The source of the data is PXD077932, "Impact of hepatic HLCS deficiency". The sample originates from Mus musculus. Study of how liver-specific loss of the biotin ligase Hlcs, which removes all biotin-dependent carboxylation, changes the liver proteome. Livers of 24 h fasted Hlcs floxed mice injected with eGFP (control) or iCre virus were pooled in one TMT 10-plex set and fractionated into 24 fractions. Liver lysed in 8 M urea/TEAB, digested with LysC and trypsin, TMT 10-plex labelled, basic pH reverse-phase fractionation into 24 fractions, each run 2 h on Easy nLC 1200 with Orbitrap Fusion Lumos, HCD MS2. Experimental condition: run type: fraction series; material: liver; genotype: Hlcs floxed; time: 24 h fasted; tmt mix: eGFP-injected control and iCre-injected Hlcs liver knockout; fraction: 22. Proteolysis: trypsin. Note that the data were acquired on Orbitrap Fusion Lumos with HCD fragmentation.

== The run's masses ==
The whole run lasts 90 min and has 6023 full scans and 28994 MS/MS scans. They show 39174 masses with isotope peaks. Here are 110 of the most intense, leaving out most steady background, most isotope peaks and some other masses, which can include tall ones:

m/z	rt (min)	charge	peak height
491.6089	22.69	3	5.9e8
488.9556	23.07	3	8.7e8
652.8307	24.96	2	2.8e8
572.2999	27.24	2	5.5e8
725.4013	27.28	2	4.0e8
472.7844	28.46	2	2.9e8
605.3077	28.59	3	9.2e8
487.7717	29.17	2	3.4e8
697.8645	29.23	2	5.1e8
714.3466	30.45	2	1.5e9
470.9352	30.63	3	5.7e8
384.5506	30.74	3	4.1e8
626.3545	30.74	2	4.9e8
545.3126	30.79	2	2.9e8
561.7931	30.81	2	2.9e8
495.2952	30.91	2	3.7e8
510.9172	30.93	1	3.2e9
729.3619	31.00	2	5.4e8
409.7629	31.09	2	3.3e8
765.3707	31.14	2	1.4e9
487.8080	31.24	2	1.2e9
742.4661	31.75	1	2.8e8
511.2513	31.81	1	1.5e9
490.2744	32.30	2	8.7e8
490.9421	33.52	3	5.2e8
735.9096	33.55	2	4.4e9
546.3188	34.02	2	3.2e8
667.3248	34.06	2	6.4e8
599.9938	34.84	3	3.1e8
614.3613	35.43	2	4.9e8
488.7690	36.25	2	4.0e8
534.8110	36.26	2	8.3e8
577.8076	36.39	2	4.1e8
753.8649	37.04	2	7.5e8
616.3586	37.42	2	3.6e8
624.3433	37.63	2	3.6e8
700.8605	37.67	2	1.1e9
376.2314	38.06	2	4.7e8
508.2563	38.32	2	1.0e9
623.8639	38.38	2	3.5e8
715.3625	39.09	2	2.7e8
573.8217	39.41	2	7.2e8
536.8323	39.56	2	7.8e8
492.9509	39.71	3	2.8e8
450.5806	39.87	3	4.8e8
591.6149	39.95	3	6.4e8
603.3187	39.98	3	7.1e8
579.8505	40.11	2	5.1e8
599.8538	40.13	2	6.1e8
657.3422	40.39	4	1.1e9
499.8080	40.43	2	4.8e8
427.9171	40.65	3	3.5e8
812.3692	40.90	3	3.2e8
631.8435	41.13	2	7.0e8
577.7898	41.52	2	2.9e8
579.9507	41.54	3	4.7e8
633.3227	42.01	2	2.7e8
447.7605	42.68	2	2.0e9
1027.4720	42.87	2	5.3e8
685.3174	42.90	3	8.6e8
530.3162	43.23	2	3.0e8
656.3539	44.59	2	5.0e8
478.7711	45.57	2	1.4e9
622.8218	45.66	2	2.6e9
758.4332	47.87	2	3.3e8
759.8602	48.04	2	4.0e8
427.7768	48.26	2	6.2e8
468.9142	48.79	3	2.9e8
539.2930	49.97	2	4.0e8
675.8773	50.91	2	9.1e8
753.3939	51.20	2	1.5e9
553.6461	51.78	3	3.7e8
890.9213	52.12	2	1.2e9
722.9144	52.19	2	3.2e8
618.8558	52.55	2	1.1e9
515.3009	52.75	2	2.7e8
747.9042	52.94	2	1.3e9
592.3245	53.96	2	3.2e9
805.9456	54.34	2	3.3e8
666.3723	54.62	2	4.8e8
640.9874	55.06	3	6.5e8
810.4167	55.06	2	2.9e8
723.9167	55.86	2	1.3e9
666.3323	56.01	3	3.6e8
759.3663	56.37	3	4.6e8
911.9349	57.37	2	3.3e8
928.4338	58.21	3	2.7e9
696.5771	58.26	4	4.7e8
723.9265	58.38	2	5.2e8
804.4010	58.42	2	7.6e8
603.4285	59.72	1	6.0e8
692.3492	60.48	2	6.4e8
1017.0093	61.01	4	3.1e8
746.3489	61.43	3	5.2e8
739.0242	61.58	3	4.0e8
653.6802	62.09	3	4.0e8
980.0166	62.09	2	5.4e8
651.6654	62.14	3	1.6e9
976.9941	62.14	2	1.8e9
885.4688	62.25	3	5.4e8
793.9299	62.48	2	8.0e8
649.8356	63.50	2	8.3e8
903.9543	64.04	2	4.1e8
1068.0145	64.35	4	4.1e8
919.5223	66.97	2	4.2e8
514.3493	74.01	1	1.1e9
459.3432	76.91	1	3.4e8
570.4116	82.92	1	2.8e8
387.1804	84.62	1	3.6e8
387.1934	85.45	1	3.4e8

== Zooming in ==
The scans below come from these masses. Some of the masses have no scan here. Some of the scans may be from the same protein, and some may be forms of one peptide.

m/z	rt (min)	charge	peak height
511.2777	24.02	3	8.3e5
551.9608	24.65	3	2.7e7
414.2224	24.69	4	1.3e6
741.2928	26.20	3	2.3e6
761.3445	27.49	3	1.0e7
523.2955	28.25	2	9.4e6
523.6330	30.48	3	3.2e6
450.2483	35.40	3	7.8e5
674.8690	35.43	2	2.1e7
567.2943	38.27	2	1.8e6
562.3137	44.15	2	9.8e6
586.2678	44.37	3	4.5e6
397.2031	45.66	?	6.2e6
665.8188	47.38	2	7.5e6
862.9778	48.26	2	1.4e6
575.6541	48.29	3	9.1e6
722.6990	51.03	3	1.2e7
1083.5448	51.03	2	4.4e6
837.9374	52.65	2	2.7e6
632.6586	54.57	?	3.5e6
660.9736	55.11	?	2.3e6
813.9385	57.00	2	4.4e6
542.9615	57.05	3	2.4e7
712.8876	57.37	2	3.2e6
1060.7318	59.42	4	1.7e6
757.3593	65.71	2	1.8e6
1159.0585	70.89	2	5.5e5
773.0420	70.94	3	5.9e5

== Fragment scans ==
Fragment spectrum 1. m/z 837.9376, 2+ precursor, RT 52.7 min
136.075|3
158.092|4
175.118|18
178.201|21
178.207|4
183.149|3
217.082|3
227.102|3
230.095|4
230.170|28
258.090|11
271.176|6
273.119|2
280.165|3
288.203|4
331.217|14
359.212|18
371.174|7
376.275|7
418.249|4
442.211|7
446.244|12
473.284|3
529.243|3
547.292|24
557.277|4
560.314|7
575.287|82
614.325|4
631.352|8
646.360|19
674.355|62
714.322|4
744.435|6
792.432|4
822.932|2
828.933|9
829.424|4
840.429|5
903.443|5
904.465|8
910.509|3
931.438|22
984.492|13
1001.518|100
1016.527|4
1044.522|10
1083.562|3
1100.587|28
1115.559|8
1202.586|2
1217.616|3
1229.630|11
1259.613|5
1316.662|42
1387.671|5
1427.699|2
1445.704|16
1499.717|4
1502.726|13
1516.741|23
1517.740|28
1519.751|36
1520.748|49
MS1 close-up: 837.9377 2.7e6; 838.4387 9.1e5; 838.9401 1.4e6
Annotation: 175.12 = y1, 288.20 = y2, 473.28 = y4, 560.31 = y5, 631.35 = y6, 744.44 = y7, 904.47 = y8, 1001.52 = y9, 1100.59 = y10, 1229.63 = y11, 1316.66 = y12, 359.21 = b1, 446.24 = b2, 575.29 = b3, 674.36 = b4, 931.44 = b6, 1044.52 = b7, 1115.56 = b8, 1202.59 = b9, 1259.61 = b10, 1387.67 = b11, 158.09 = y1-NH3, 271.18 = y2-NH3, 614.33 = y6-NH3, 984.49 = y9-NH3, 1083.56 = y10-NH3, 557.28 = b3-H2O, 331.22 = a1, 418.25 = a2, 547.29 = a3, 646.36 = a4, 903.44 = a6, 1016.53 = a7, 828.93 = parent-H2O²⁺, 829.42 = parent-NH3²⁺, 217.08 = internal SE, 230.10 = internal PC(cam)-CO, 258.09 = internal PC(cam), 273.12 = internal SGQ, 371.17 = internal PC(cam)I, 442.21 = internal PC(cam)IA, 529.24 = internal PC(cam)IAS, 230.17 = cleaved tag
Best hit: (tmt)-ESEVPC(cam)IASGQLR 0.99
Source protein: Scavenger receptor cysteine-rich type 1 protein M130 (Cd163, Q2VLH6)

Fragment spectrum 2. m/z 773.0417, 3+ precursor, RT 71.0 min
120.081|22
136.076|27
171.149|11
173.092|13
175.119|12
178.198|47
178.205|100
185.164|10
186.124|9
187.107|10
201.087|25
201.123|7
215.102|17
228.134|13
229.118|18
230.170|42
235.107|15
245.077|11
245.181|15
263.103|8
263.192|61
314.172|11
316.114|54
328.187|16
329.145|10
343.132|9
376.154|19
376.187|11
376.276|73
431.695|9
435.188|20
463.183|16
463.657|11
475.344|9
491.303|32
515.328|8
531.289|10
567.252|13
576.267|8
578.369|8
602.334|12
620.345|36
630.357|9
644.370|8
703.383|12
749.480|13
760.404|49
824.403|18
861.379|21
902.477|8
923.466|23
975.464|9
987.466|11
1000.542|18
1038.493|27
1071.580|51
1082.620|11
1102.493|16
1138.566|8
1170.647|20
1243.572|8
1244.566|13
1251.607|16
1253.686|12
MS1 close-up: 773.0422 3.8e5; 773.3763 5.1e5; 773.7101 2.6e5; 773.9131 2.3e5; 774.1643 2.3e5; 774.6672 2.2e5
Annotation: 376.28 = y1, 491.30 = y2, 620.35 = y3, 824.40 = y5, 987.47 = y6, 1102.49 = y7, 201.09 = b2, 316.11 = b3, 463.18 = b4, 576.27 = b5, 602.33 = y3-H2O, 703.38 = y4-CH4SO, 760.40 = y5-CH4SO, 923.47 = y6-CH4SO, 1038.49 = y7-CH4SO, 1251.61 = y9-CH4SO, 173.09 = a2, 435.19 = a4, 314.17 = internal VDV, 328.19 = internal IVD, 329.15 = internal NVD, 376.19 = internal DFI, 120.08 = immonium F, 136.08 = immonium Y, 230.17 = cleaved tag
Best hit: AEDFIVDVINVDYGM(ox)EDK(tmt) 0.99
Source protein: Deoxynucleoside triphosphate triphosphohydrolase SAMHD1 (Samhd1, Q60710)

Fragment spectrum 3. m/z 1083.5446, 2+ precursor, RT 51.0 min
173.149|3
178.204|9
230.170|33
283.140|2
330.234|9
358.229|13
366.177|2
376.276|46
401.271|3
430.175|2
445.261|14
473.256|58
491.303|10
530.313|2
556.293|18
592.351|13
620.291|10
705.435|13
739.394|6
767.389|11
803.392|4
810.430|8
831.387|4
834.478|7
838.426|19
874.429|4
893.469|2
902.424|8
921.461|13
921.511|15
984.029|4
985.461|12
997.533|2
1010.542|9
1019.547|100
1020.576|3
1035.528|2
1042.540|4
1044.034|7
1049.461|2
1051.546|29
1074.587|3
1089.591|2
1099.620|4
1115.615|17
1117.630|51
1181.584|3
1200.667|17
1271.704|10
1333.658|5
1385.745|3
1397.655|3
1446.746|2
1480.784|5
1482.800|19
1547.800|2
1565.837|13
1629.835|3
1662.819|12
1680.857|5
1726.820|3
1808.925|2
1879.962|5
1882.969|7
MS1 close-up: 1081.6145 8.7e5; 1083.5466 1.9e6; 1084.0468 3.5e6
Annotation: 376.28 = y1, 491.30 = y2, 592.35 = y3, 705.44 = y4, 834.48 = y5, 921.51 = y6, 1020.58 = y7, 1117.63 = y8, 358.23 = b1, 473.26 = b2, 620.29 = b3, 831.39 = b5, 902.42 = b6, 1049.46 = b7, 1099.62 = y8-H2O, 1200.67 = y9-CH4SO, 1271.70 = y10-CH4SO, 1385.75 = y11-CH4SO, 1482.80 = y12-CH4SO, 1629.84 = y13-CH4SO, 556.29 = b3-CH4SO, 767.39 = b5-CH4SO, 838.43 = b6-CH4SO, 985.46 = b7-CH4SO, 1181.58 = b9-CH4SO, 1397.66 = b11-CH4SO, 1726.82 = b14-CH4SO, 330.23 = a1, 445.26 = a2, 803.39 = a5, 874.43 = a6, 1051.55 = parent-CH4SO²⁺, 283.14 = internal PNA, 430.18 = internal M(ox)PNA, 230.17 = cleaved tag
Best hit: (tmt)-QDM(ox)PNAM(ox)PVSELTDK(tmt) 0.99
Source protein: ADP-ribosylation factor 5 (Arf5, P84084)

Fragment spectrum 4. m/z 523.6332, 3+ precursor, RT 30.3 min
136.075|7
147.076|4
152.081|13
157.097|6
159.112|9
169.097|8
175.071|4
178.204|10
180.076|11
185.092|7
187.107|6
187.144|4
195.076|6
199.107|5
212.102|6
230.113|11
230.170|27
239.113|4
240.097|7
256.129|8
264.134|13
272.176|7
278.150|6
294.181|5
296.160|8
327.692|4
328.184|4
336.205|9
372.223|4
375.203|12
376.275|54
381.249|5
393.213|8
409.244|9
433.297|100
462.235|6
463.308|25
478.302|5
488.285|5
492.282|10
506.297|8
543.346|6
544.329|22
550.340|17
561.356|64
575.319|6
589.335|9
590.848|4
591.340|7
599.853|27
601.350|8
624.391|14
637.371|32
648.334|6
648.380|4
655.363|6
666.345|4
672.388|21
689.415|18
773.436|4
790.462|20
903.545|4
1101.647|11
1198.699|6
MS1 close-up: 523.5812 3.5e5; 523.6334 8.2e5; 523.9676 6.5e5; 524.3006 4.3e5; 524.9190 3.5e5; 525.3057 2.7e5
Annotation: 376.28 = y1, 433.30 = y2, 561.36 = y3, 689.42 = y4, 790.46 = y5, 903.55 = y6, 1101.65 = y8, 1198.70 = y9, 599.85 = y9²⁺, 648.38 = y10²⁺, 187.11 = b2, 666.35 = b7, 543.35 = y3-H2O, 544.33 = y3-NH3, 672.39 = y4-NH3, 773.44 = y5-NH3, 590.85 = y9-H2O²⁺, 591.34 = y9-NH3²⁺, 169.10 = b2-H2O, 256.13 = b3-H2O, 648.33 = b7-H2O, 159.11 = a2, 147.08 = internal SS-CO, 157.10 = internal SP-CO, 175.07 = internal SS, 185.09 = internal SP, 199.11 = internal PT, 212.10 = internal TQ-H2O, 230.11 = internal TQ, 278.15 = internal PPT-H2O, 296.16 = internal PPT, 393.21 = internal PPPT, 409.24 = internal PPTI, 506.30 = internal PPPTI, 230.17 = cleaved tag
Best hit: VSSPPPTITQQGK(tmt) 0.99
Source protein: Tensin-1 (Tns1, E9Q0S6)

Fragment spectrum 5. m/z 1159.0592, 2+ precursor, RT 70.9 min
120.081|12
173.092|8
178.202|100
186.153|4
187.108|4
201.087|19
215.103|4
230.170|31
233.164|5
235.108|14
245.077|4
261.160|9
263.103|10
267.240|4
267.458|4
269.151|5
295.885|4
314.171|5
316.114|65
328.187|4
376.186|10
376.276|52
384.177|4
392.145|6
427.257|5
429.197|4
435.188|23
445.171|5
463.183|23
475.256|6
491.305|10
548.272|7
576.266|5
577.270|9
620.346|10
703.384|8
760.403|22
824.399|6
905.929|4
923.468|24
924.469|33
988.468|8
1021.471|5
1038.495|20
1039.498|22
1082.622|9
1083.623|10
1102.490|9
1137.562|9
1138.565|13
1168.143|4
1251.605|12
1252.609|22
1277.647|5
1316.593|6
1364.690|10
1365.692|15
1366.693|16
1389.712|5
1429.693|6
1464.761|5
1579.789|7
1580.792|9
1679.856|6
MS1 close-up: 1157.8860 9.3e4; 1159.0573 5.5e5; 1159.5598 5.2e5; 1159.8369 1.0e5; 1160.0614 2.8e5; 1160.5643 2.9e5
Same neutral mass as scan 2, at another charge and at about the same time. Shared peaks include that scan's b3, b4, b5, y1, y2, y3, y5 and y7.
Annotation: 376.28 = y1, 491.31 = y2, 620.35 = y3, 824.40 = y5, 1102.49 = y7, 201.09 = b2, 316.11 = b3, 463.18 = b4, 576.27 = b5, 703.38 = y4-CH4SO, 760.40 = y5-CH4SO, 923.47 = y6-CH4SO, 1038.50 = y7-CH4SO, 1137.56 = y8-CH4SO, 1251.61 = y9-CH4SO, 1364.69 = y10-CH4SO, 445.17 = b4-H2O, 173.09 = a2, 435.19 = a4, 548.27 = a5, 314.17 = internal VDV, 328.19 = internal IVD, 376.19 = internal DFI, 392.15 = internal EDF, 427.26 = internal IVDV, 475.26 = internal DFIV, 120.08 = immonium F, 230.17 = cleaved tag, 1039.50 = y7-CH4SO+i, 1138.57 = y8-CH4SO+i, 1365.69 = y10-CH4SO+i, 1366.69 = y10-CH4SO+2i
Best hit: AEDFIVDVINVDYGM(ox)EDK(tmt) 0.99
Source protein: Deoxynucleoside triphosphate triphosphohydrolase SAMHD1 (Samhd1, Q60710)

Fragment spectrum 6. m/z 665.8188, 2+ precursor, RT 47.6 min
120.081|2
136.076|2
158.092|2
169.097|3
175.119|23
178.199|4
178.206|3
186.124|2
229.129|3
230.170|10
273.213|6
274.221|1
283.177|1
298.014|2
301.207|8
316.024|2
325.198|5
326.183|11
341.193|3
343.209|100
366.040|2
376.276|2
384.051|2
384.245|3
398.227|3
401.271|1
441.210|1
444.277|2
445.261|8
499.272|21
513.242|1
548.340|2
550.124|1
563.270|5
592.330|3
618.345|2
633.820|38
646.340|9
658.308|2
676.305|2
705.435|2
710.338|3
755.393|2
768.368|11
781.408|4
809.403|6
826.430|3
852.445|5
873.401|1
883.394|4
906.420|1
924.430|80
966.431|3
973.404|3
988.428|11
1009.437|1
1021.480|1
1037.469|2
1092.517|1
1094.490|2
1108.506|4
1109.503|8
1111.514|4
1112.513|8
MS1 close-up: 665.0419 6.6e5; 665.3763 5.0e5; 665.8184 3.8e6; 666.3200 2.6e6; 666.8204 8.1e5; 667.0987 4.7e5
Annotation: 175.12 = y1, 343.21 = y3, 768.37 = y6, 883.39 = y7, 301.21 = b1, 563.27 = b3, 710.34 = b4, 873.40 = b5, 988.43 = b6, 158.09 = y1-NH3, 229.13 = y2-NH3, 325.20 = y3-H2O, 326.18 = y3-NH3, 441.21 = y4-NH3, 966.43 = y8-CH4SO, 384.25 = b2-CH4SO, 499.27 = b3-CH4SO, 646.34 = b4-CH4SO, 809.40 = b5-CH4SO, 924.43 = b6-CH4SO, 1021.48 = b7-CH4SO, 1092.52 = b8-CH4SO, 273.21 = a1, 633.82 = parent-CH4SO²⁺, 169.10 = internal PA, 120.08 = immonium F, 136.08 = immonium Y, 230.17 = cleaved tag
Best hit: (tmt)-AM(ox)DFYDPAR 0.99
Source protein: Bifunctional 3'-phosphoadenosine 5'-phosphosulfate synthase 2 (Papss2, O88428)

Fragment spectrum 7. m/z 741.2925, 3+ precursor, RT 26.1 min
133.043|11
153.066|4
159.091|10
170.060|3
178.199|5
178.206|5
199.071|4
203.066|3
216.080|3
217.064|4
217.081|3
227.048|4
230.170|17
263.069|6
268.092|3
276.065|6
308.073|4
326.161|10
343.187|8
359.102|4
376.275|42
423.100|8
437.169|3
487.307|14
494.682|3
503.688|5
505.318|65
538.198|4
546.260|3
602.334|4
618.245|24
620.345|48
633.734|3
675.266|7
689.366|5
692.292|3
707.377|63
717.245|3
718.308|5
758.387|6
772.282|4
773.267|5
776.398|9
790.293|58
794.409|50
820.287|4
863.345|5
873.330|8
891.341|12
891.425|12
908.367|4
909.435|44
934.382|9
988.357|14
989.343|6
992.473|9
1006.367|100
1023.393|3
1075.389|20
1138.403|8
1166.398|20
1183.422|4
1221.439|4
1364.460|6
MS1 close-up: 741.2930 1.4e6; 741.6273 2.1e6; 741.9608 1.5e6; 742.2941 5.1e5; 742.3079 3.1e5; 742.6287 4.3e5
Annotation: 376.28 = y1, 505.32 = y2, 620.35 = y3, 707.38 = y4, 794.41 = y5, 909.44 = y6, 343.19 = b2, 618.25 = b4, 675.27 = b5, 790.29 = b6, 891.34 = b7, 1006.37 = b8, 503.69 = b8²⁺, 1166.40 = b9, 487.31 = y2-H2O, 602.33 = y3-H2O, 689.37 = y4-H2O, 776.40 = y5-H2O, 891.43 = y6-H2O, 992.47 = y7-CH4SO, 326.16 = b2-NH3, 772.28 = b6-H2O, 773.27 = b6-NH3, 873.33 = b7-H2O, 437.17 = b7-H2O²⁺, 988.36 = b8-H2O, 989.34 = b8-NH3, 494.68 = b8-H2O²⁺, 1364.46 = b11-CH4SO, 863.35 = a7, 1138.40 = a9, 199.07 = internal DT-H2O, 203.07 = internal DS, 217.08 = internal DT, 263.07 = internal M(ox)D, 276.07 = internal C(cam)D, 308.07 = internal C(cam)M(ox), 423.10 = internal DC(cam)M(ox), 133.04 = immonium C(cam), 159.09 = immonium W, 230.17 = cleaved tag
Best hit: WRC(cam)DGDTDC(cam)M(ox)DSSDEK(tmt) 0.99
Source protein: Prolow-density lipoprotein receptor-related protein 1 (Lrp1, Q91ZX7)

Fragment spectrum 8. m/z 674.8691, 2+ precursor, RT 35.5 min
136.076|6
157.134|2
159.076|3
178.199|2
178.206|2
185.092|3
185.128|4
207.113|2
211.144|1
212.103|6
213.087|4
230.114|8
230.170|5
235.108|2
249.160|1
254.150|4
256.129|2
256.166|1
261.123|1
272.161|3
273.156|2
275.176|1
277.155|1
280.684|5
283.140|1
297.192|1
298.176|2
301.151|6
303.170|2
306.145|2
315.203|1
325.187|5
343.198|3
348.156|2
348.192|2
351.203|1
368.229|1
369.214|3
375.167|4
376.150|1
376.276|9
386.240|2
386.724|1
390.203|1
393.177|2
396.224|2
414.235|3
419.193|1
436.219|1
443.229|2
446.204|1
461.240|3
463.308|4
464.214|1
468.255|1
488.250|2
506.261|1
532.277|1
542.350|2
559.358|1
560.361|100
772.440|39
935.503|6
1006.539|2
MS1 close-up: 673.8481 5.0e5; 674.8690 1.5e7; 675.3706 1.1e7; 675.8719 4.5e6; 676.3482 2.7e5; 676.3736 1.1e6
Annotation: 376.28 = y1, 463.31 = y2, 560.36 = y3, 772.44 = y5, 386.72 = y5²⁺, 935.50 = y6, 468.26 = y6²⁺, 1006.54 = y7, 185.13 = b2, 272.16 = b3, 343.20 = b4, 414.24 = b5, 542.35 = y3-H2O, 254.15 = b3-H2O, 325.19 = b4-H2O, 396.22 = b5-H2O, 157.13 = a2, 315.20 = a4, 386.24 = a5, 159.08 = internal AS, 185.09 = internal PS, 207.11 = internal AY-CO, 212.10 = internal ASA-H2O, 213.09 = internal PD, 230.11 = internal ASA, 235.11 = internal AY, 261.12 = internal YP, 301.15 = internal ASAA, 306.15 = internal AAY, 376.15 = internal YPD, 393.18 = internal SAAY, 136.08 = immonium Y, 230.17 = cleaved tag
Best hit: LASAAYPDPSK(tmt) 0.99
Source protein: Tyrosine--tRNA ligase, cytoplasmic (Yars1, Q91WQ3)

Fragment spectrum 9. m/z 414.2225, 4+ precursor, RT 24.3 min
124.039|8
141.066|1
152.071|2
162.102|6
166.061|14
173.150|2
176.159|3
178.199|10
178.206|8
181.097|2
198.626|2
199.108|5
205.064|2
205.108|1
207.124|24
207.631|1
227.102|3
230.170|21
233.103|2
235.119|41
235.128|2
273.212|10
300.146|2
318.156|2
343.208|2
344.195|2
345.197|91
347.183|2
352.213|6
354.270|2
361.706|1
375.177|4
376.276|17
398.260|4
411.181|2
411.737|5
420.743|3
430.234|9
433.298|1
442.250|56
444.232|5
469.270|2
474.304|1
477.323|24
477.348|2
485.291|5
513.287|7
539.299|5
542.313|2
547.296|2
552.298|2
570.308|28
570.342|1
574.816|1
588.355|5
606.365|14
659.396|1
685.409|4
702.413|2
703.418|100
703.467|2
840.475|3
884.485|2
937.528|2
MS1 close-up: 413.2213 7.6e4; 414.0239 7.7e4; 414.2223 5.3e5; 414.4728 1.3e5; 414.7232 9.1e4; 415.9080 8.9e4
Annotation: 376.28 = y1, 477.32 = y2, 606.37 = y3, 703.42 = y4, 352.21 = y4²⁺, 840.48 = y5, 420.74 = y5²⁺, 937.53 = y6, 469.27 = y6²⁺, 345.20 = b1, 442.25 = b2, 513.29 = b3, 570.31 = b4, 588.36 = y3-H2O, 685.41 = y4-H2O, 343.21 = y4-H2O²⁺, 411.74 = y5-H2O²⁺, 552.30 = b4-H2O, 485.29 = a3, 542.31 = a4, 199.11 = internal PE-CO, 205.06 = internal GM(ox), 207.12 = internal PH-CO, 227.10 = internal PE, 235.12 = internal PH, 230.17 = cleaved tag
Best hit: (tmt)-DPAGM(ox)PHPETK(tmt) 0.99
Source protein: Bifunctional 3'-phosphoadenosine 5'-phosphosulfate synthase 2 (Papss2, O88428)

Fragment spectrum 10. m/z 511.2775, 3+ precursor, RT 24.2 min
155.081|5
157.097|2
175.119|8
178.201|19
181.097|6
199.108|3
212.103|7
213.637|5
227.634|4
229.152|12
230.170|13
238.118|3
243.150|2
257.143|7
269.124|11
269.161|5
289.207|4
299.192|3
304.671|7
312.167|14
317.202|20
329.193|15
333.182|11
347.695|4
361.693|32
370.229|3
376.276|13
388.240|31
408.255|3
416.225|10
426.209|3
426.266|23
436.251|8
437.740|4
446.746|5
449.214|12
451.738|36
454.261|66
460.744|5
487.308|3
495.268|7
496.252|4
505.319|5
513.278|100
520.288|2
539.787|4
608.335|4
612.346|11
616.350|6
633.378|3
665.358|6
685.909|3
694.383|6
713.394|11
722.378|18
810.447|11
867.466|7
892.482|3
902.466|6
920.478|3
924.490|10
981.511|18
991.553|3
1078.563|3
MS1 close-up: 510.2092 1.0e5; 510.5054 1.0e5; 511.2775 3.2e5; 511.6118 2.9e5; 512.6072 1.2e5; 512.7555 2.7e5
Annotation: 175.12 = y1, 329.19 = y3, 416.23 = y4, 513.28 = y5, 257.14 = y5²⁺, 612.35 = y6, 713.39 = y7, 810.45 = y8, 867.47 = y9, 924.49 = y10, 981.51 = y11, 1078.56 = y12, 539.79 = y12²⁺, 317.20 = b1, 454.26 = b2, 227.63 = b2²⁺, 608.34 = b4, 304.67 = b4²⁺, 665.36 = b5, 333.18 = b5²⁺, 722.38 = b6, 361.69 = b6²⁺, 920.48 = b8, 460.74 = b8²⁺, 312.17 = y3-NH3, 495.27 = y5-H2O, 496.25 = y5-NH3, 436.25 = b2-H2O, 902.47 = b8-H2O, 451.74 = b8-H2O²⁺, 289.21 = a1, 426.27 = a2, 694.38 = a6, 892.48 = a8, 155.08 = internal PG, 181.10 = internal PT-H2O, 199.11 = internal PT, 212.10 = internal PGG, 269.12 = internal PGGG, 230.17 = cleaved tag
Best hit: (tmt)-SHPGGGPTVPSPGR 0.99
Source protein: Tensin-1 (Tns1, E9Q0S6)

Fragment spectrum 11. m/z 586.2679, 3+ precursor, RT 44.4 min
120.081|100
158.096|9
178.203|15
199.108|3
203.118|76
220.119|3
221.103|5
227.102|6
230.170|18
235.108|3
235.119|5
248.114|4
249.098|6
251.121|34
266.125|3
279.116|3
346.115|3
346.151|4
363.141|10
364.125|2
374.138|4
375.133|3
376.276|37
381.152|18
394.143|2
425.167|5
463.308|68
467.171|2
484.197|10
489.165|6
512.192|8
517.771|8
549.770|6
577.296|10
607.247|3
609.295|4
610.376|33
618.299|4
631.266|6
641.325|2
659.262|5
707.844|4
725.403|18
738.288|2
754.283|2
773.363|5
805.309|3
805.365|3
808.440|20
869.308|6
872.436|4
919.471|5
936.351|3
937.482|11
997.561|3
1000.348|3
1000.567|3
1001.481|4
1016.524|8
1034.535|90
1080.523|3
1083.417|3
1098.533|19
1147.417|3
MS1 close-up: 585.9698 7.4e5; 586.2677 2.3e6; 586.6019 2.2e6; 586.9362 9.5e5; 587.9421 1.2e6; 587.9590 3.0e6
Annotation: 376.28 = y1, 463.31 = y2, 610.38 = y3, 725.40 = y4, 872.44 = y5, 1001.48 = y6, 1098.53 = y7, 549.77 = y7²⁺, 618.30 = y8²⁺, 805.37 = y11²⁺, 279.12 = b2, 394.14 = b3, 659.26 = b5, 1147.42 = b9, 808.44 = y5-CH4SO, 937.48 = y6-CH4SO, 1034.54 = y7-CH4SO, 1080.52 = y7-H2O, 517.77 = y7-CH4SO²⁺, 609.30 = y8-H2O²⁺, 773.36 = y11-CH4SO²⁺, 1083.42 = b9-CH4SO, 251.12 = a2, 631.27 = a5, 199.11 = internal PE-CO, 227.10 = internal PE, 235.11 = internal FS, 235.12 = internal HP, 266.13 = internal QH, 374.14 = internal PEM(ox), 375.13 = internal MDQ, 381.15 = internal DQH, 489.17 = internal PEM(ox)D, 512.19 = internal MDQH, 120.08 = immonium F, 230.17 = cleaved tag
Best hit: FMDQHPEM(ox)DFSK(tmt) 0.99
Source protein: Nuclear migration protein nudC (Nudc, O35685)

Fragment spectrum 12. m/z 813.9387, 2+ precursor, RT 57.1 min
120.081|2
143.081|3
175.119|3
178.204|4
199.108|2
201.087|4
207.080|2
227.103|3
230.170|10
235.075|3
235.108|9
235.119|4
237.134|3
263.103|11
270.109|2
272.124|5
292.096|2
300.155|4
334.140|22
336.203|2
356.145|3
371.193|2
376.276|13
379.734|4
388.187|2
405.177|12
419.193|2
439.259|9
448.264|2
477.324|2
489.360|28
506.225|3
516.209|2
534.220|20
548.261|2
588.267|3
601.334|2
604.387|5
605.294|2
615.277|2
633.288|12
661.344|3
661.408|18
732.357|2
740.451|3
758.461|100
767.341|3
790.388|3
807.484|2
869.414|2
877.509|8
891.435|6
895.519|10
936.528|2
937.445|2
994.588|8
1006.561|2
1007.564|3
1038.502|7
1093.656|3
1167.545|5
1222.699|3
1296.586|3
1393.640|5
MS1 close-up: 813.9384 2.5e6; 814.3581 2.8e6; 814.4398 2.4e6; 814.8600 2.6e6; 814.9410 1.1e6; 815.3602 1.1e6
Annotation: 376.28 = y1, 489.36 = y2, 604.39 = y3, 661.41 = y4, 758.46 = y5, 895.52 = y6, 448.26 = y6²⁺, 994.59 = y7, 1093.66 = y8, 1222.70 = y9, 263.10 = b2, 334.14 = b3, 405.18 = b4, 534.22 = b5, 633.29 = b6, 732.36 = b7, 869.41 = b8, 740.45 = y5-H2O, 877.51 = y6-H2O, 439.26 = y6-H2O²⁺, 516.21 = b5-H2O, 615.28 = b6-H2O, 235.11 = a2, 506.23 = a5, 605.29 = a6, 143.08 = internal AA, 201.09 = internal AE, 235.12 = internal HP, 237.13 = internal VH, 270.11 = internal PGD, 272.12 = internal AAE, 300.16 = internal AEV, 336.20 = internal VVH, 371.19 = internal AAEV, 419.19 = internal FAAE, 120.08 = immonium F, 230.17 = cleaved tag
Best hit: DFAAEVVHPGDLK(tmt) 0.99
Source protein: Tyrosine--tRNA ligase, cytoplasmic (Yars1, Q91WQ3)

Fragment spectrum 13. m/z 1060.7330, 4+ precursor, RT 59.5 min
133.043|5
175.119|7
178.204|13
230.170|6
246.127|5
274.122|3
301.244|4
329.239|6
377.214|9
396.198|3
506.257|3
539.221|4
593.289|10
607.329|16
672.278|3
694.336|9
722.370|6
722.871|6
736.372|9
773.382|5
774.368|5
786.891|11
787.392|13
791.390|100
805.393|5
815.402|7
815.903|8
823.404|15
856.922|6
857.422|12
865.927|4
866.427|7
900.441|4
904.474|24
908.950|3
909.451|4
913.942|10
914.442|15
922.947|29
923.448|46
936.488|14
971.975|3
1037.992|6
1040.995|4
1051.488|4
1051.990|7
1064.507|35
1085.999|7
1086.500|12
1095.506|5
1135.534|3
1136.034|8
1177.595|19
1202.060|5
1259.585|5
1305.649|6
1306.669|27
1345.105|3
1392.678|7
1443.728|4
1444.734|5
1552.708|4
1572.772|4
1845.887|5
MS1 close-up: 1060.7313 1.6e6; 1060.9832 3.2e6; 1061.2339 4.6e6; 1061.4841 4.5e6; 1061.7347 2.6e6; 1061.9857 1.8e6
Annotation: 175.12 = y1, 377.21 = y3, 506.26 = y4, 593.29 = y5, 694.34 = y6, 791.39 = y7, 396.20 = y7²⁺, 904.47 = y8, 1064.51 = y9, 1177.60 = y10, 1305.65 = y11, 1392.68 = y12, 1552.71 = y13, 329.24 = b1, 607.33 = b3, 736.37 = b4, 823.40 = b5, 936.49 = b6, 1306.67 = b9, 1443.73 = b10, 722.37 = b10²⁺, 1572.77 = b11, 786.89 = b11²⁺, 815.40 = b12²⁺, 865.93 = b13²⁺, 922.95 = b14²⁺, 1051.49 = b16²⁺, 773.38 = y7-H2O, 774.37 = y7-NH3, 805.39 = b5-H2O, 856.92 = b13-H2O²⁺, 913.94 = b14-H2O²⁺, 914.44 = b14-NH3²⁺, 1086.00 = b17-H2O²⁺, 1086.50 = b17-NH3²⁺, 1135.53 = b18-H2O²⁺, 1136.03 = b18-NH3²⁺, 301.24 = a1, 246.13 = internal LC(cam)-CO, 274.12 = internal LC(cam), 672.28 = internal PC(cam)SVNN, 133.04 = immonium C(cam), 230.17 = cleaved tag, 722.87 = b10²⁺+i, 787.39 = b11²⁺+i, 815.90 = b12²⁺+i, 857.42 = b13-H2O²⁺+i, 866.43 = b13²⁺+i, 923.45 = b14²⁺+i, 1051.99 = b16²⁺+i, 1444.73 = b10+i
Best hit: (tmt)-VYDESIQLEHEGTNPC(cam)SVNNGDC(cam)SQLC(cam)LPTSETTR 0.99
Source protein: Prolow-density lipoprotein receptor-related protein 1 (Lrp1, Q91ZX7)

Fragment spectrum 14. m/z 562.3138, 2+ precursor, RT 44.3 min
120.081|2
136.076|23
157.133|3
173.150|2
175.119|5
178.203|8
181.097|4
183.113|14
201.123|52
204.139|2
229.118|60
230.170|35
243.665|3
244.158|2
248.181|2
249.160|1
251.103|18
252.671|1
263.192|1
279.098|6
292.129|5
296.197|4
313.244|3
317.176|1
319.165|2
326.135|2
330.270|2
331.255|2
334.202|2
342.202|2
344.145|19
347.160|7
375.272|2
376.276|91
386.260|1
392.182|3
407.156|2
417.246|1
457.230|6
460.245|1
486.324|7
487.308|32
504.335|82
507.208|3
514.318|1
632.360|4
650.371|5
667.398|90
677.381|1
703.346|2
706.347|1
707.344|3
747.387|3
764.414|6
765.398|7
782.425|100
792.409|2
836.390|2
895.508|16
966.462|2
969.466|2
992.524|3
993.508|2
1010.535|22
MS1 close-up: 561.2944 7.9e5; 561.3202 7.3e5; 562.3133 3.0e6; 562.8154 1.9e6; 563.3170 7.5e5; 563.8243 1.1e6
Annotation: 376.28 = y1, 504.34 = y2, 667.40 = y3, 782.43 = y4, 895.51 = y5, 1010.54 = y6, 229.12 = b2, 342.20 = b3, 457.23 = b4, 486.32 = y2-H2O, 487.31 = y2-NH3, 650.37 = y3-NH3, 764.41 = y4-H2O, 765.40 = y4-NH3, 992.52 = y6-H2O, 993.51 = y6-NH3, 201.12 = a2, 251.10 = internal DY-CO, 279.10 = internal DY, 292.13 = internal YQ, 344.15 = internal DID, 392.18 = internal IDY, 407.16 = internal DYQ, 507.21 = internal DIDY, 136.08 = immonium Y, 230.17 = cleaved tag
Best hit: IDIDYQK(tmt) 0.99
Source protein: Splicing factor 3B subunit 2 (Sf3b2, Q3UJB0)

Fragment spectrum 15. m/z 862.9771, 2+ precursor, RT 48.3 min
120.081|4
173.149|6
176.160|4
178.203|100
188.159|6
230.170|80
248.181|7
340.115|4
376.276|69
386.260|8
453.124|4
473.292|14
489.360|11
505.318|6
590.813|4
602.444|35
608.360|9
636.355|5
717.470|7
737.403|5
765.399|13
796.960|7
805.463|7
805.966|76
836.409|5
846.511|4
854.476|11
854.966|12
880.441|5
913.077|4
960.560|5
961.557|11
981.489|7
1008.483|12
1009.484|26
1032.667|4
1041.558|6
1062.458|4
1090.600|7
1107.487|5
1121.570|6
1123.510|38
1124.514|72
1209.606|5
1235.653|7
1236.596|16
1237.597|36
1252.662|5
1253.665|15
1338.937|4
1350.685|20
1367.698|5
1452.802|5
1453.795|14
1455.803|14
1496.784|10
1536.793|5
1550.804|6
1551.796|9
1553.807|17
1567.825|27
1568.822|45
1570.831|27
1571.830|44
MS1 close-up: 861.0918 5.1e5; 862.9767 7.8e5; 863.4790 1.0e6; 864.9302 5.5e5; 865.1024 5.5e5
Annotation: 376.28 = y1, 489.36 = y2, 602.44 = y3, 717.47 = y4, 846.51 = y5, 960.56 = y6, 1252.66 = y8, 805.46 = y9²⁺, 473.29 = b2, 636.36 = b3, 765.40 = b4, 1008.48 = b6, 1123.51 = b7, 1236.60 = b8, 608.36 = a3, 737.40 = a4, 230.17 = cleaved tag
Best hit: DK(tmt)YENEDLIK(tmt) 0.99
Source protein: Coiled-coil domain-containing protein 25 (Ccdc25, Q78PG9)

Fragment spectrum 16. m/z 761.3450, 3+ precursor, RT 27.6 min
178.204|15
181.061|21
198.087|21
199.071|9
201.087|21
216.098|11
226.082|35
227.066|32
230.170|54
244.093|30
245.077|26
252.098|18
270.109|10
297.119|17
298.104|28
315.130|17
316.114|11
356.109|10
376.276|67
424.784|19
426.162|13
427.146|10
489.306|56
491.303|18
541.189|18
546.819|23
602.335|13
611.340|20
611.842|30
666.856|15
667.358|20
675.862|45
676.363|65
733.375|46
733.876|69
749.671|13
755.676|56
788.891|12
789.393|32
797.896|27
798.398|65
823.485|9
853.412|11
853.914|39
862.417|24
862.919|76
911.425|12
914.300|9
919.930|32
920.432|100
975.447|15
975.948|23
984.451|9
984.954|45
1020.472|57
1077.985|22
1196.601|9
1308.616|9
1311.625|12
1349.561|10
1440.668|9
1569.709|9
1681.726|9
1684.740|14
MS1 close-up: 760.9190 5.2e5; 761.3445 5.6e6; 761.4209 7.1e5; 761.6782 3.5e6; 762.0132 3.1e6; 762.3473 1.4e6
Annotation: 376.28 = y1, 491.30 = y2, 424.78 = y3²⁺, 489.31 = y4²⁺, 546.82 = y5²⁺, 611.34 = y6²⁺, 675.86 = y7²⁺, 733.38 = y8²⁺, 797.90 = y9²⁺, 862.42 = y10²⁺, 919.93 = y11²⁺, 984.45 = y12²⁺, 244.09 = b2, 315.13 = b3, 602.34 = y6-H2O²⁺, 666.86 = y7-H2O²⁺, 788.89 = y9-H2O²⁺, 853.41 = y10-H2O²⁺, 911.43 = y11-NH3²⁺, 975.45 = y12-H2O²⁺, 975.95 = y12-NH3²⁺, 226.08 = b2-H2O, 227.07 = b2-NH3, 297.12 = b3-H2O, 298.10 = b3-NH3, 426.16 = b4-H2O, 427.15 = b4-NH3, 541.19 = b5-H2O, 914.30 = b8-H2O, 216.10 = a2, 755.68 = parent-NH3³⁺, 201.09 = internal AE, 245.08 = internal ED, 316.11 = internal DAE, 230.17 = cleaved tag, 611.84 = y6²⁺+i, 667.36 = y7-H2O²⁺+i, 676.36 = y7²⁺+i, 733.88 = y8²⁺+i
Best hit: QDAEDEEDEEDEK(tmt)DK(tmt) 0.99
Source protein: Nuclear migration protein nudC (Nudc, O35685)

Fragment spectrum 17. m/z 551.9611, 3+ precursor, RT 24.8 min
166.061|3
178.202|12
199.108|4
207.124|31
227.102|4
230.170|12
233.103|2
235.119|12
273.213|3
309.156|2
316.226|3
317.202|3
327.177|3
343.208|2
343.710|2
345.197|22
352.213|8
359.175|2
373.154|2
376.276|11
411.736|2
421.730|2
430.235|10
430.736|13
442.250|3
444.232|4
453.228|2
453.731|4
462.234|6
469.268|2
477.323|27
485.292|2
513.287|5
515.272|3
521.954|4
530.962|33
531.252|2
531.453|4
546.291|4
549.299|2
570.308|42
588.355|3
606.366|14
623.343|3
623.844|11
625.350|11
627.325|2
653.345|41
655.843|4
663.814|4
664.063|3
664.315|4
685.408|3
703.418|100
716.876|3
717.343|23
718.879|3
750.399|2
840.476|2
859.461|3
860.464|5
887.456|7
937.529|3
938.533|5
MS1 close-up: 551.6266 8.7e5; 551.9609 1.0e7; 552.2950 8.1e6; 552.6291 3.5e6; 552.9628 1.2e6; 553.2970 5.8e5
Same neutral mass as scan 9, at another charge and at about the same time. Shared peaks include that scan's y1, y2, y3, y4, y4²⁺, y5, y6 and y6²⁺.
Annotation: 376.28 = y1, 477.32 = y2, 606.37 = y3, 703.42 = y4, 352.21 = y4²⁺, 840.48 = y5, 937.53 = y6, 469.27 = y6²⁺, 345.20 = b1, 442.25 = b2, 513.29 = b3, 570.31 = b4, 717.34 = b5, 588.36 = y3-H2O, 685.41 = y4-H2O, 343.21 = y4-H2O²⁺, 411.74 = y5-H2O²⁺, 653.35 = b5-CH4SO, 750.40 = b6-CH4SO, 887.46 = b7-CH4SO, 317.20 = a1, 485.29 = a3, 199.11 = internal PE-CO, 207.12 = internal PH-CO, 227.10 = internal PE, 235.12 = internal PH, 373.15 = internal PAGM(ox), 230.17 = cleaved tag
Best hit: (tmt)-DPAGM(ox)PHPETK(tmt) 0.99
Source protein: Bifunctional 3'-phosphoadenosine 5'-phosphosulfate synthase 2 (Papss2, O88428)

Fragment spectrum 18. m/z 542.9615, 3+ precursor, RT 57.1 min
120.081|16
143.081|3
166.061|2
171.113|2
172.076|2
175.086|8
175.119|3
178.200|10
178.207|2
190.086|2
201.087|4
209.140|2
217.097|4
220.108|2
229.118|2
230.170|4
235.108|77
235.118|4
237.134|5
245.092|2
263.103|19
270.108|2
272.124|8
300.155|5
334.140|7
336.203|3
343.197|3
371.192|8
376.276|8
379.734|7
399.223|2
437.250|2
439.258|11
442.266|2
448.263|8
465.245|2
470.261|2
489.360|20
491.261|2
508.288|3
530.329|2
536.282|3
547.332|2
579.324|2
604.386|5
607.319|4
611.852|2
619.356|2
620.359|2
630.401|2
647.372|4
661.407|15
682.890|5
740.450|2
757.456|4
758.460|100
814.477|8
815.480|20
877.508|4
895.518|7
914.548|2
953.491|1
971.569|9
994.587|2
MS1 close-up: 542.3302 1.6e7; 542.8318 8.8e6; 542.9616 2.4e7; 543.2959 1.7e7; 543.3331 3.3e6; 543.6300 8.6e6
The same neutral mass as scan 12, at another charge and at about the same time. Shared peaks include that scan's y1, y2, y3, y4, y5, y6, y6²⁺ and y7.
Annotation: 376.28 = y1, 489.36 = y2, 604.39 = y3, 661.41 = y4, 758.46 = y5, 379.73 = y5²⁺, 895.52 = y6, 448.26 = y6²⁺, 994.59 = y7, 547.33 = y8²⁺, 611.85 = y9²⁺, 647.37 = y10²⁺, 682.89 = y11²⁺, 263.10 = b2, 334.14 = b3, 740.45 = y5-H2O, 877.51 = y6-H2O, 439.26 = y6-H2O²⁺, 245.09 = b2-H2O, 235.11 = a2, 143.08 = internal AA, 201.09 = internal AE, 209.14 = internal VH-CO, 229.12 = internal EV, 235.12 = internal HP, 237.13 = internal VH, 270.11 = internal PGD, 272.12 = internal AAE, 300.16 = internal AEV, 336.20 = internal VVH, 371.19 = internal AAEV, 399.22 = internal AEVV, 465.25 = internal EVVH, 120.08 = immonium F, 230.17 = cleaved tag
Best hit: DFAAEVVHPGDLK(tmt) 0.99
Source protein: Tyrosine--tRNA ligase, cytoplasmic (Yars1, Q91WQ3)

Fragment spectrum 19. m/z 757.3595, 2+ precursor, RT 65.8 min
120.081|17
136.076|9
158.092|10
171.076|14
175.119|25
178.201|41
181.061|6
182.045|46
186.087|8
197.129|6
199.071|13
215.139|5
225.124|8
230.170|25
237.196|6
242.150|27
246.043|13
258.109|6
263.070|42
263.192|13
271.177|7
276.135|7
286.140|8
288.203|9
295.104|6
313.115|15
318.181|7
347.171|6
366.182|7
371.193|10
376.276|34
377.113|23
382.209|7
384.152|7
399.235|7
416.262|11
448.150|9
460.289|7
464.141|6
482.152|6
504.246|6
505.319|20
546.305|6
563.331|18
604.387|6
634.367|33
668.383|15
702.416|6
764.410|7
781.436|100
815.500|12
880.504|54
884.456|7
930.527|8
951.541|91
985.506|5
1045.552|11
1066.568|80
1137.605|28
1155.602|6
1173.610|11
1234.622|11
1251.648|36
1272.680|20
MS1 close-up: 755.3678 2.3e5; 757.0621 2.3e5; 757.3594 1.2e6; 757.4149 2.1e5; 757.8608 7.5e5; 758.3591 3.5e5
Annotation: 175.12 = y1, 288.20 = y2, 416.26 = y3, 563.33 = y4, 634.37 = y5, 781.44 = y6, 880.50 = y7, 951.54 = y8, 1066.57 = y9, 1137.61 = y10, 1251.65 = y11, 263.07 = b2, 377.11 = b3, 448.15 = b4, 158.09 = y1-NH3, 271.18 = y2-NH3, 399.24 = y3-NH3, 546.31 = y4-NH3, 764.41 = y6-NH3, 1234.62 = y11-NH3, 199.07 = b2-CH4SO, 313.12 = b3-CH4SO, 384.15 = b4-CH4SO, 186.09 = internal NA, 242.15 = internal QL, 258.11 = internal ADA, 276.14 = internal FQ, 286.14 = internal DAV, 318.18 = internal AVF, 347.17 = internal AFQ, 366.18 = internal FAF, 120.08 = immonium F
Best hit: DM(ox)NADAVFAFQLR 0.99
Source protein: Bifunctional 3'-phosphoadenosine 5'-phosphosulfate synthase 2 (Papss2, O88428) (or a close relative)

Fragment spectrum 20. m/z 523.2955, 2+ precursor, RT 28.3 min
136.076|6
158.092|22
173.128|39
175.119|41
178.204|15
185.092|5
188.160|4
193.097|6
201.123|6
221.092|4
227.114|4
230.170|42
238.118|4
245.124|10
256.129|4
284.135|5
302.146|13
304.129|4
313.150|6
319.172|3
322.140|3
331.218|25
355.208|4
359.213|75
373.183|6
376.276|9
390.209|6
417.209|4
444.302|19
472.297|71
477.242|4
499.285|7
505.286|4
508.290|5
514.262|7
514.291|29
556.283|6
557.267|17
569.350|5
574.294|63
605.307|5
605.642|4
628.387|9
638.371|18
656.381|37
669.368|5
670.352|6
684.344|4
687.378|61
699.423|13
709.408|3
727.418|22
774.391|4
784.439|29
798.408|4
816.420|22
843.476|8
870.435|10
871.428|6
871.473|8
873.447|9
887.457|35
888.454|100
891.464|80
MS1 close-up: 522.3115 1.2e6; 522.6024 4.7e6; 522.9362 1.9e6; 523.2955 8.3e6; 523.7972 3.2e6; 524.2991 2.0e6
Annotation: 175.12 = y1, 319.17 = y3, 390.21 = y4, 477.24 = y5, 574.29 = y6, 687.38 = y7, 359.21 = b1, 472.30 = b2, 569.35 = b3, 656.38 = b4, 727.42 = b5, 784.44 = b6, 871.47 = b7, 158.09 = y1-NH3, 245.12 = y2-NH3, 302.15 = y3-NH3, 373.18 = y4-NH3, 556.28 = y6-H2O, 557.27 = y6-NH3, 669.37 = y7-H2O, 670.35 = y7-NH3, 638.37 = b4-H2O, 709.41 = b5-H2O, 331.22 = a1, 444.30 = a2, 628.39 = a4, 699.42 = a5, 843.48 = a7, 514.29 = parent-H2O²⁺, 185.09 = internal PS, 238.12 = internal PSA-H2O, 256.13 = internal PSA, 313.15 = internal PSAG, 230.17 = cleaved tag
Best hit: (tmt)-ELPSAGSR 0.99
Source protein: Dynamin-1-like protein (Dnm1l, Q8K1M6)

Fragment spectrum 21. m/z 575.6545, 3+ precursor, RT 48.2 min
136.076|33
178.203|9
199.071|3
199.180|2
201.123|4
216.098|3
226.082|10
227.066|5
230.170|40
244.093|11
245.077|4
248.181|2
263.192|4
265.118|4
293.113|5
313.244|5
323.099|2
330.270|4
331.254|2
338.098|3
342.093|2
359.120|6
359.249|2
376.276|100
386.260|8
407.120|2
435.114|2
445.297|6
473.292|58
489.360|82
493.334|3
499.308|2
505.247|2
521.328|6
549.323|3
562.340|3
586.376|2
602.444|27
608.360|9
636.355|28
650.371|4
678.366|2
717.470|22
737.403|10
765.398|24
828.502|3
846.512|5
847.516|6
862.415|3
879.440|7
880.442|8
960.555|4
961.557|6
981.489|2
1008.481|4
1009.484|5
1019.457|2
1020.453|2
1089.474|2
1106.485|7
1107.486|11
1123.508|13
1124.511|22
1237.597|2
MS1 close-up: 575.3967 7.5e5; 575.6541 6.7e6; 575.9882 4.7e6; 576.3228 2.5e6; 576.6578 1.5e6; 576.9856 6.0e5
Same neutral mass as scan 15, in a different charge state and at about the same time. Recurring here: that scan's b6, b7, y1, y2, y3, y4, y5 and y6.
Annotation: 376.28 = y1, 489.36 = y2, 602.44 = y3, 717.47 = y4, 846.51 = y5, 960.56 = y6, 473.29 = b2, 636.36 = b3, 765.40 = b4, 879.44 = b5, 1008.48 = b6, 1123.51 = b7, 359.25 = y1-NH3, 828.50 = y5-H2O, 862.42 = b5-NH3, 1106.49 = b7-NH3, 445.30 = a2, 608.36 = a3, 737.40 = a4, 216.10 = internal EN-CO, 226.08 = internal EN-H2O, 227.07 = internal ED-H2O, 244.09 = internal EN, 245.08 = internal ED, 265.12 = internal YE-CO, 293.11 = internal YE, 359.12 = internal NED, 493.33 = internal K(tmt)Y-CO, 521.33 = internal K(tmt)Y, 650.37 = internal K(tmt)YE, 136.08 = immonium Y, 230.17 = cleaved tag, 880.44 = b5+i
Best hit: DK(tmt)YENEDLIK(tmt) 0.99
Source protein: Coiled-coil domain-containing protein 25 (Ccdc25, Q78PG9)

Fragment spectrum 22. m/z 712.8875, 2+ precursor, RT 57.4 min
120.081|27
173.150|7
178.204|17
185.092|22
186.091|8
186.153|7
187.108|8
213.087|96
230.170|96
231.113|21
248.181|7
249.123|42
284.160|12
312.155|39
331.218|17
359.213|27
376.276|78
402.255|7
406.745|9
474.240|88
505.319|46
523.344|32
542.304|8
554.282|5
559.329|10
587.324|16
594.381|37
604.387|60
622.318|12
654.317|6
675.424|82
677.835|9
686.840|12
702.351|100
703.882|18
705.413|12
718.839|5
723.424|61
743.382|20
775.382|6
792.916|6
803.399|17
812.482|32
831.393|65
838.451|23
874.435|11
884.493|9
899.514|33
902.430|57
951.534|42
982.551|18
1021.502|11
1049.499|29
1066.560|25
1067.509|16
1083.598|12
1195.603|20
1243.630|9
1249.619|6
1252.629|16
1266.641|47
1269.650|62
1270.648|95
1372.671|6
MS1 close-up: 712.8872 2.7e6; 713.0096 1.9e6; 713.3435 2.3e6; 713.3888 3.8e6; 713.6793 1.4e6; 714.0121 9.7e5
Annotation: 376.28 = y1, 523.34 = y2, 594.38 = y3, 723.42 = y4, 838.45 = y5, 951.53 = y6, 1066.56 = y7, 359.21 = b1, 474.24 = b2, 587.32 = b3, 702.35 = b4, 831.39 = b5, 902.43 = b6, 1049.50 = b7, 705.41 = y4-H2O, 331.22 = a1, 559.33 = a3, 803.40 = a5, 874.44 = a6, 1021.50 = a7, 703.88 = parent-H2O²⁺, 120.08 = immonium F, 230.17 = cleaved tag
Best hit: (tmt)-EDLDEAFK(tmt) 0.99
Source protein: Tensin-1 (Tns1, E9Q0S6)

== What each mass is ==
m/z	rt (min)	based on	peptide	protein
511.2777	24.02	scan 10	(tmt)-SHPGGGPTVPSPGR	Tns1
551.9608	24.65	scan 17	(tmt)-DPAGM(ox)PHPETK(tmt)	Papss2
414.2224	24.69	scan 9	(tmt)-DPAGM(ox)PHPETK(tmt)	Papss2
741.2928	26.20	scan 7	WRC(cam)DGDTDC(cam)M(ox)DSSDEK(tmt)	Lrp1
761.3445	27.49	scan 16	QDAEDEEDEEDEK(tmt)DK(tmt)	Nudc
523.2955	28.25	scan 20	(tmt)-ELPSAGSR	Dnm1l
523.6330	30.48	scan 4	VSSPPPTITQQGK(tmt)	Tns1
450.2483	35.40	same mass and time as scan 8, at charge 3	LASAAYPDPSK(tmt)	Yars1
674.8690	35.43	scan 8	LASAAYPDPSK(tmt)	Yars1
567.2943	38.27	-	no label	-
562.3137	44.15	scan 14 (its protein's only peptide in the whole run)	IDIDYQK(tmt)	Sf3b2 (rests on one peptide)
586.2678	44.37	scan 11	FMDQHPEM(ox)DFSK(tmt)	Nudc
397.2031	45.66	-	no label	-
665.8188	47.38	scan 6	(tmt)-AM(ox)DFYDPAR	Papss2
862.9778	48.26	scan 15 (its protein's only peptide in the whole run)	DK(tmt)YENEDLIK(tmt)	Ccdc25 (rests on one peptide)
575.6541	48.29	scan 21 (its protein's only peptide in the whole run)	DK(tmt)YENEDLIK(tmt)	Ccdc25 (rests on one peptide)
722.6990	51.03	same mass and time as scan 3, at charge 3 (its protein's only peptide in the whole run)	(tmt)-QDM(ox)PNAM(ox)PVSELTDK(tmt)	Arf5 (rests on one peptide)
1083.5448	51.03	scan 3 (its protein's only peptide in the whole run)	(tmt)-QDM(ox)PNAM(ox)PVSELTDK(tmt)	Arf5 (rests on one peptide)
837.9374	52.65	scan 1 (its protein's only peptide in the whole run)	(tmt)-ESEVPC(cam)IASGQLR	Cd163 (rests on one peptide)
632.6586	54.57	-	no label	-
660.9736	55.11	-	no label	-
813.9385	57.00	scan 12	DFAAEVVHPGDLK(tmt)	Yars1
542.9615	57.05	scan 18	DFAAEVVHPGDLK(tmt)	Yars1
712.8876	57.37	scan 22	(tmt)-EDLDEAFK(tmt)	Tns1
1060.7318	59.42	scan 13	(tmt)-VYDESIQLEHEGTNPC(cam)SVNNGDC(cam)SQLC(cam)LPTSETTR	Lrp1
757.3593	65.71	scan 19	DM(ox)NADAVFAFQLR	Papss2 (or a close relative)
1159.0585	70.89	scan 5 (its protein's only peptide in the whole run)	AEDFIVDVINVDYGM(ox)EDK(tmt)	Samhd1 (rests on one peptide)
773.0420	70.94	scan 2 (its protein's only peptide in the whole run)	AEDFIVDVINVDYGM(ox)EDK(tmt)	Samhd1 (rests on one peptide)

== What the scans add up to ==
- Scans 4, 10 and 22: 3 peptides of Tensin-1 (Tns1, E9Q0S6). These scans cover residues 454-461, 636-649 and 1656-1668 of its 1888 residues.
- Scans 6, 9, 17 and 19: 3 peptides of Bifunctional 3'-phosphoadenosine 5'-phosphosulfate synthase 2 (Papss2, O88428). These scans cover residues 405-417, 519-529 and 567-575 of its 621 residues. 1 of the peptides could also come from a close relative.
- Scans 7 and 13: 2 peptides of Prolow-density lipoprotein receptor-related protein 1 (Lrp1, Q91ZX7). These scans cover residues 1081-1096 and 1836-1870 of its 4545 residues.
- Scans 8, 12 and 18: 2 peptides of Tyrosine--tRNA ligase, cytoplasmic (Yars1, Q91WQ3). These scans cover residues 298-310 and 336-346 of its 528 residues.
- Scans 11 and 16: 2 peptides of Nuclear migration protein nudC (Nudc, O35685). These scans cover residues 143-157 and 317-328 of its 332 residues.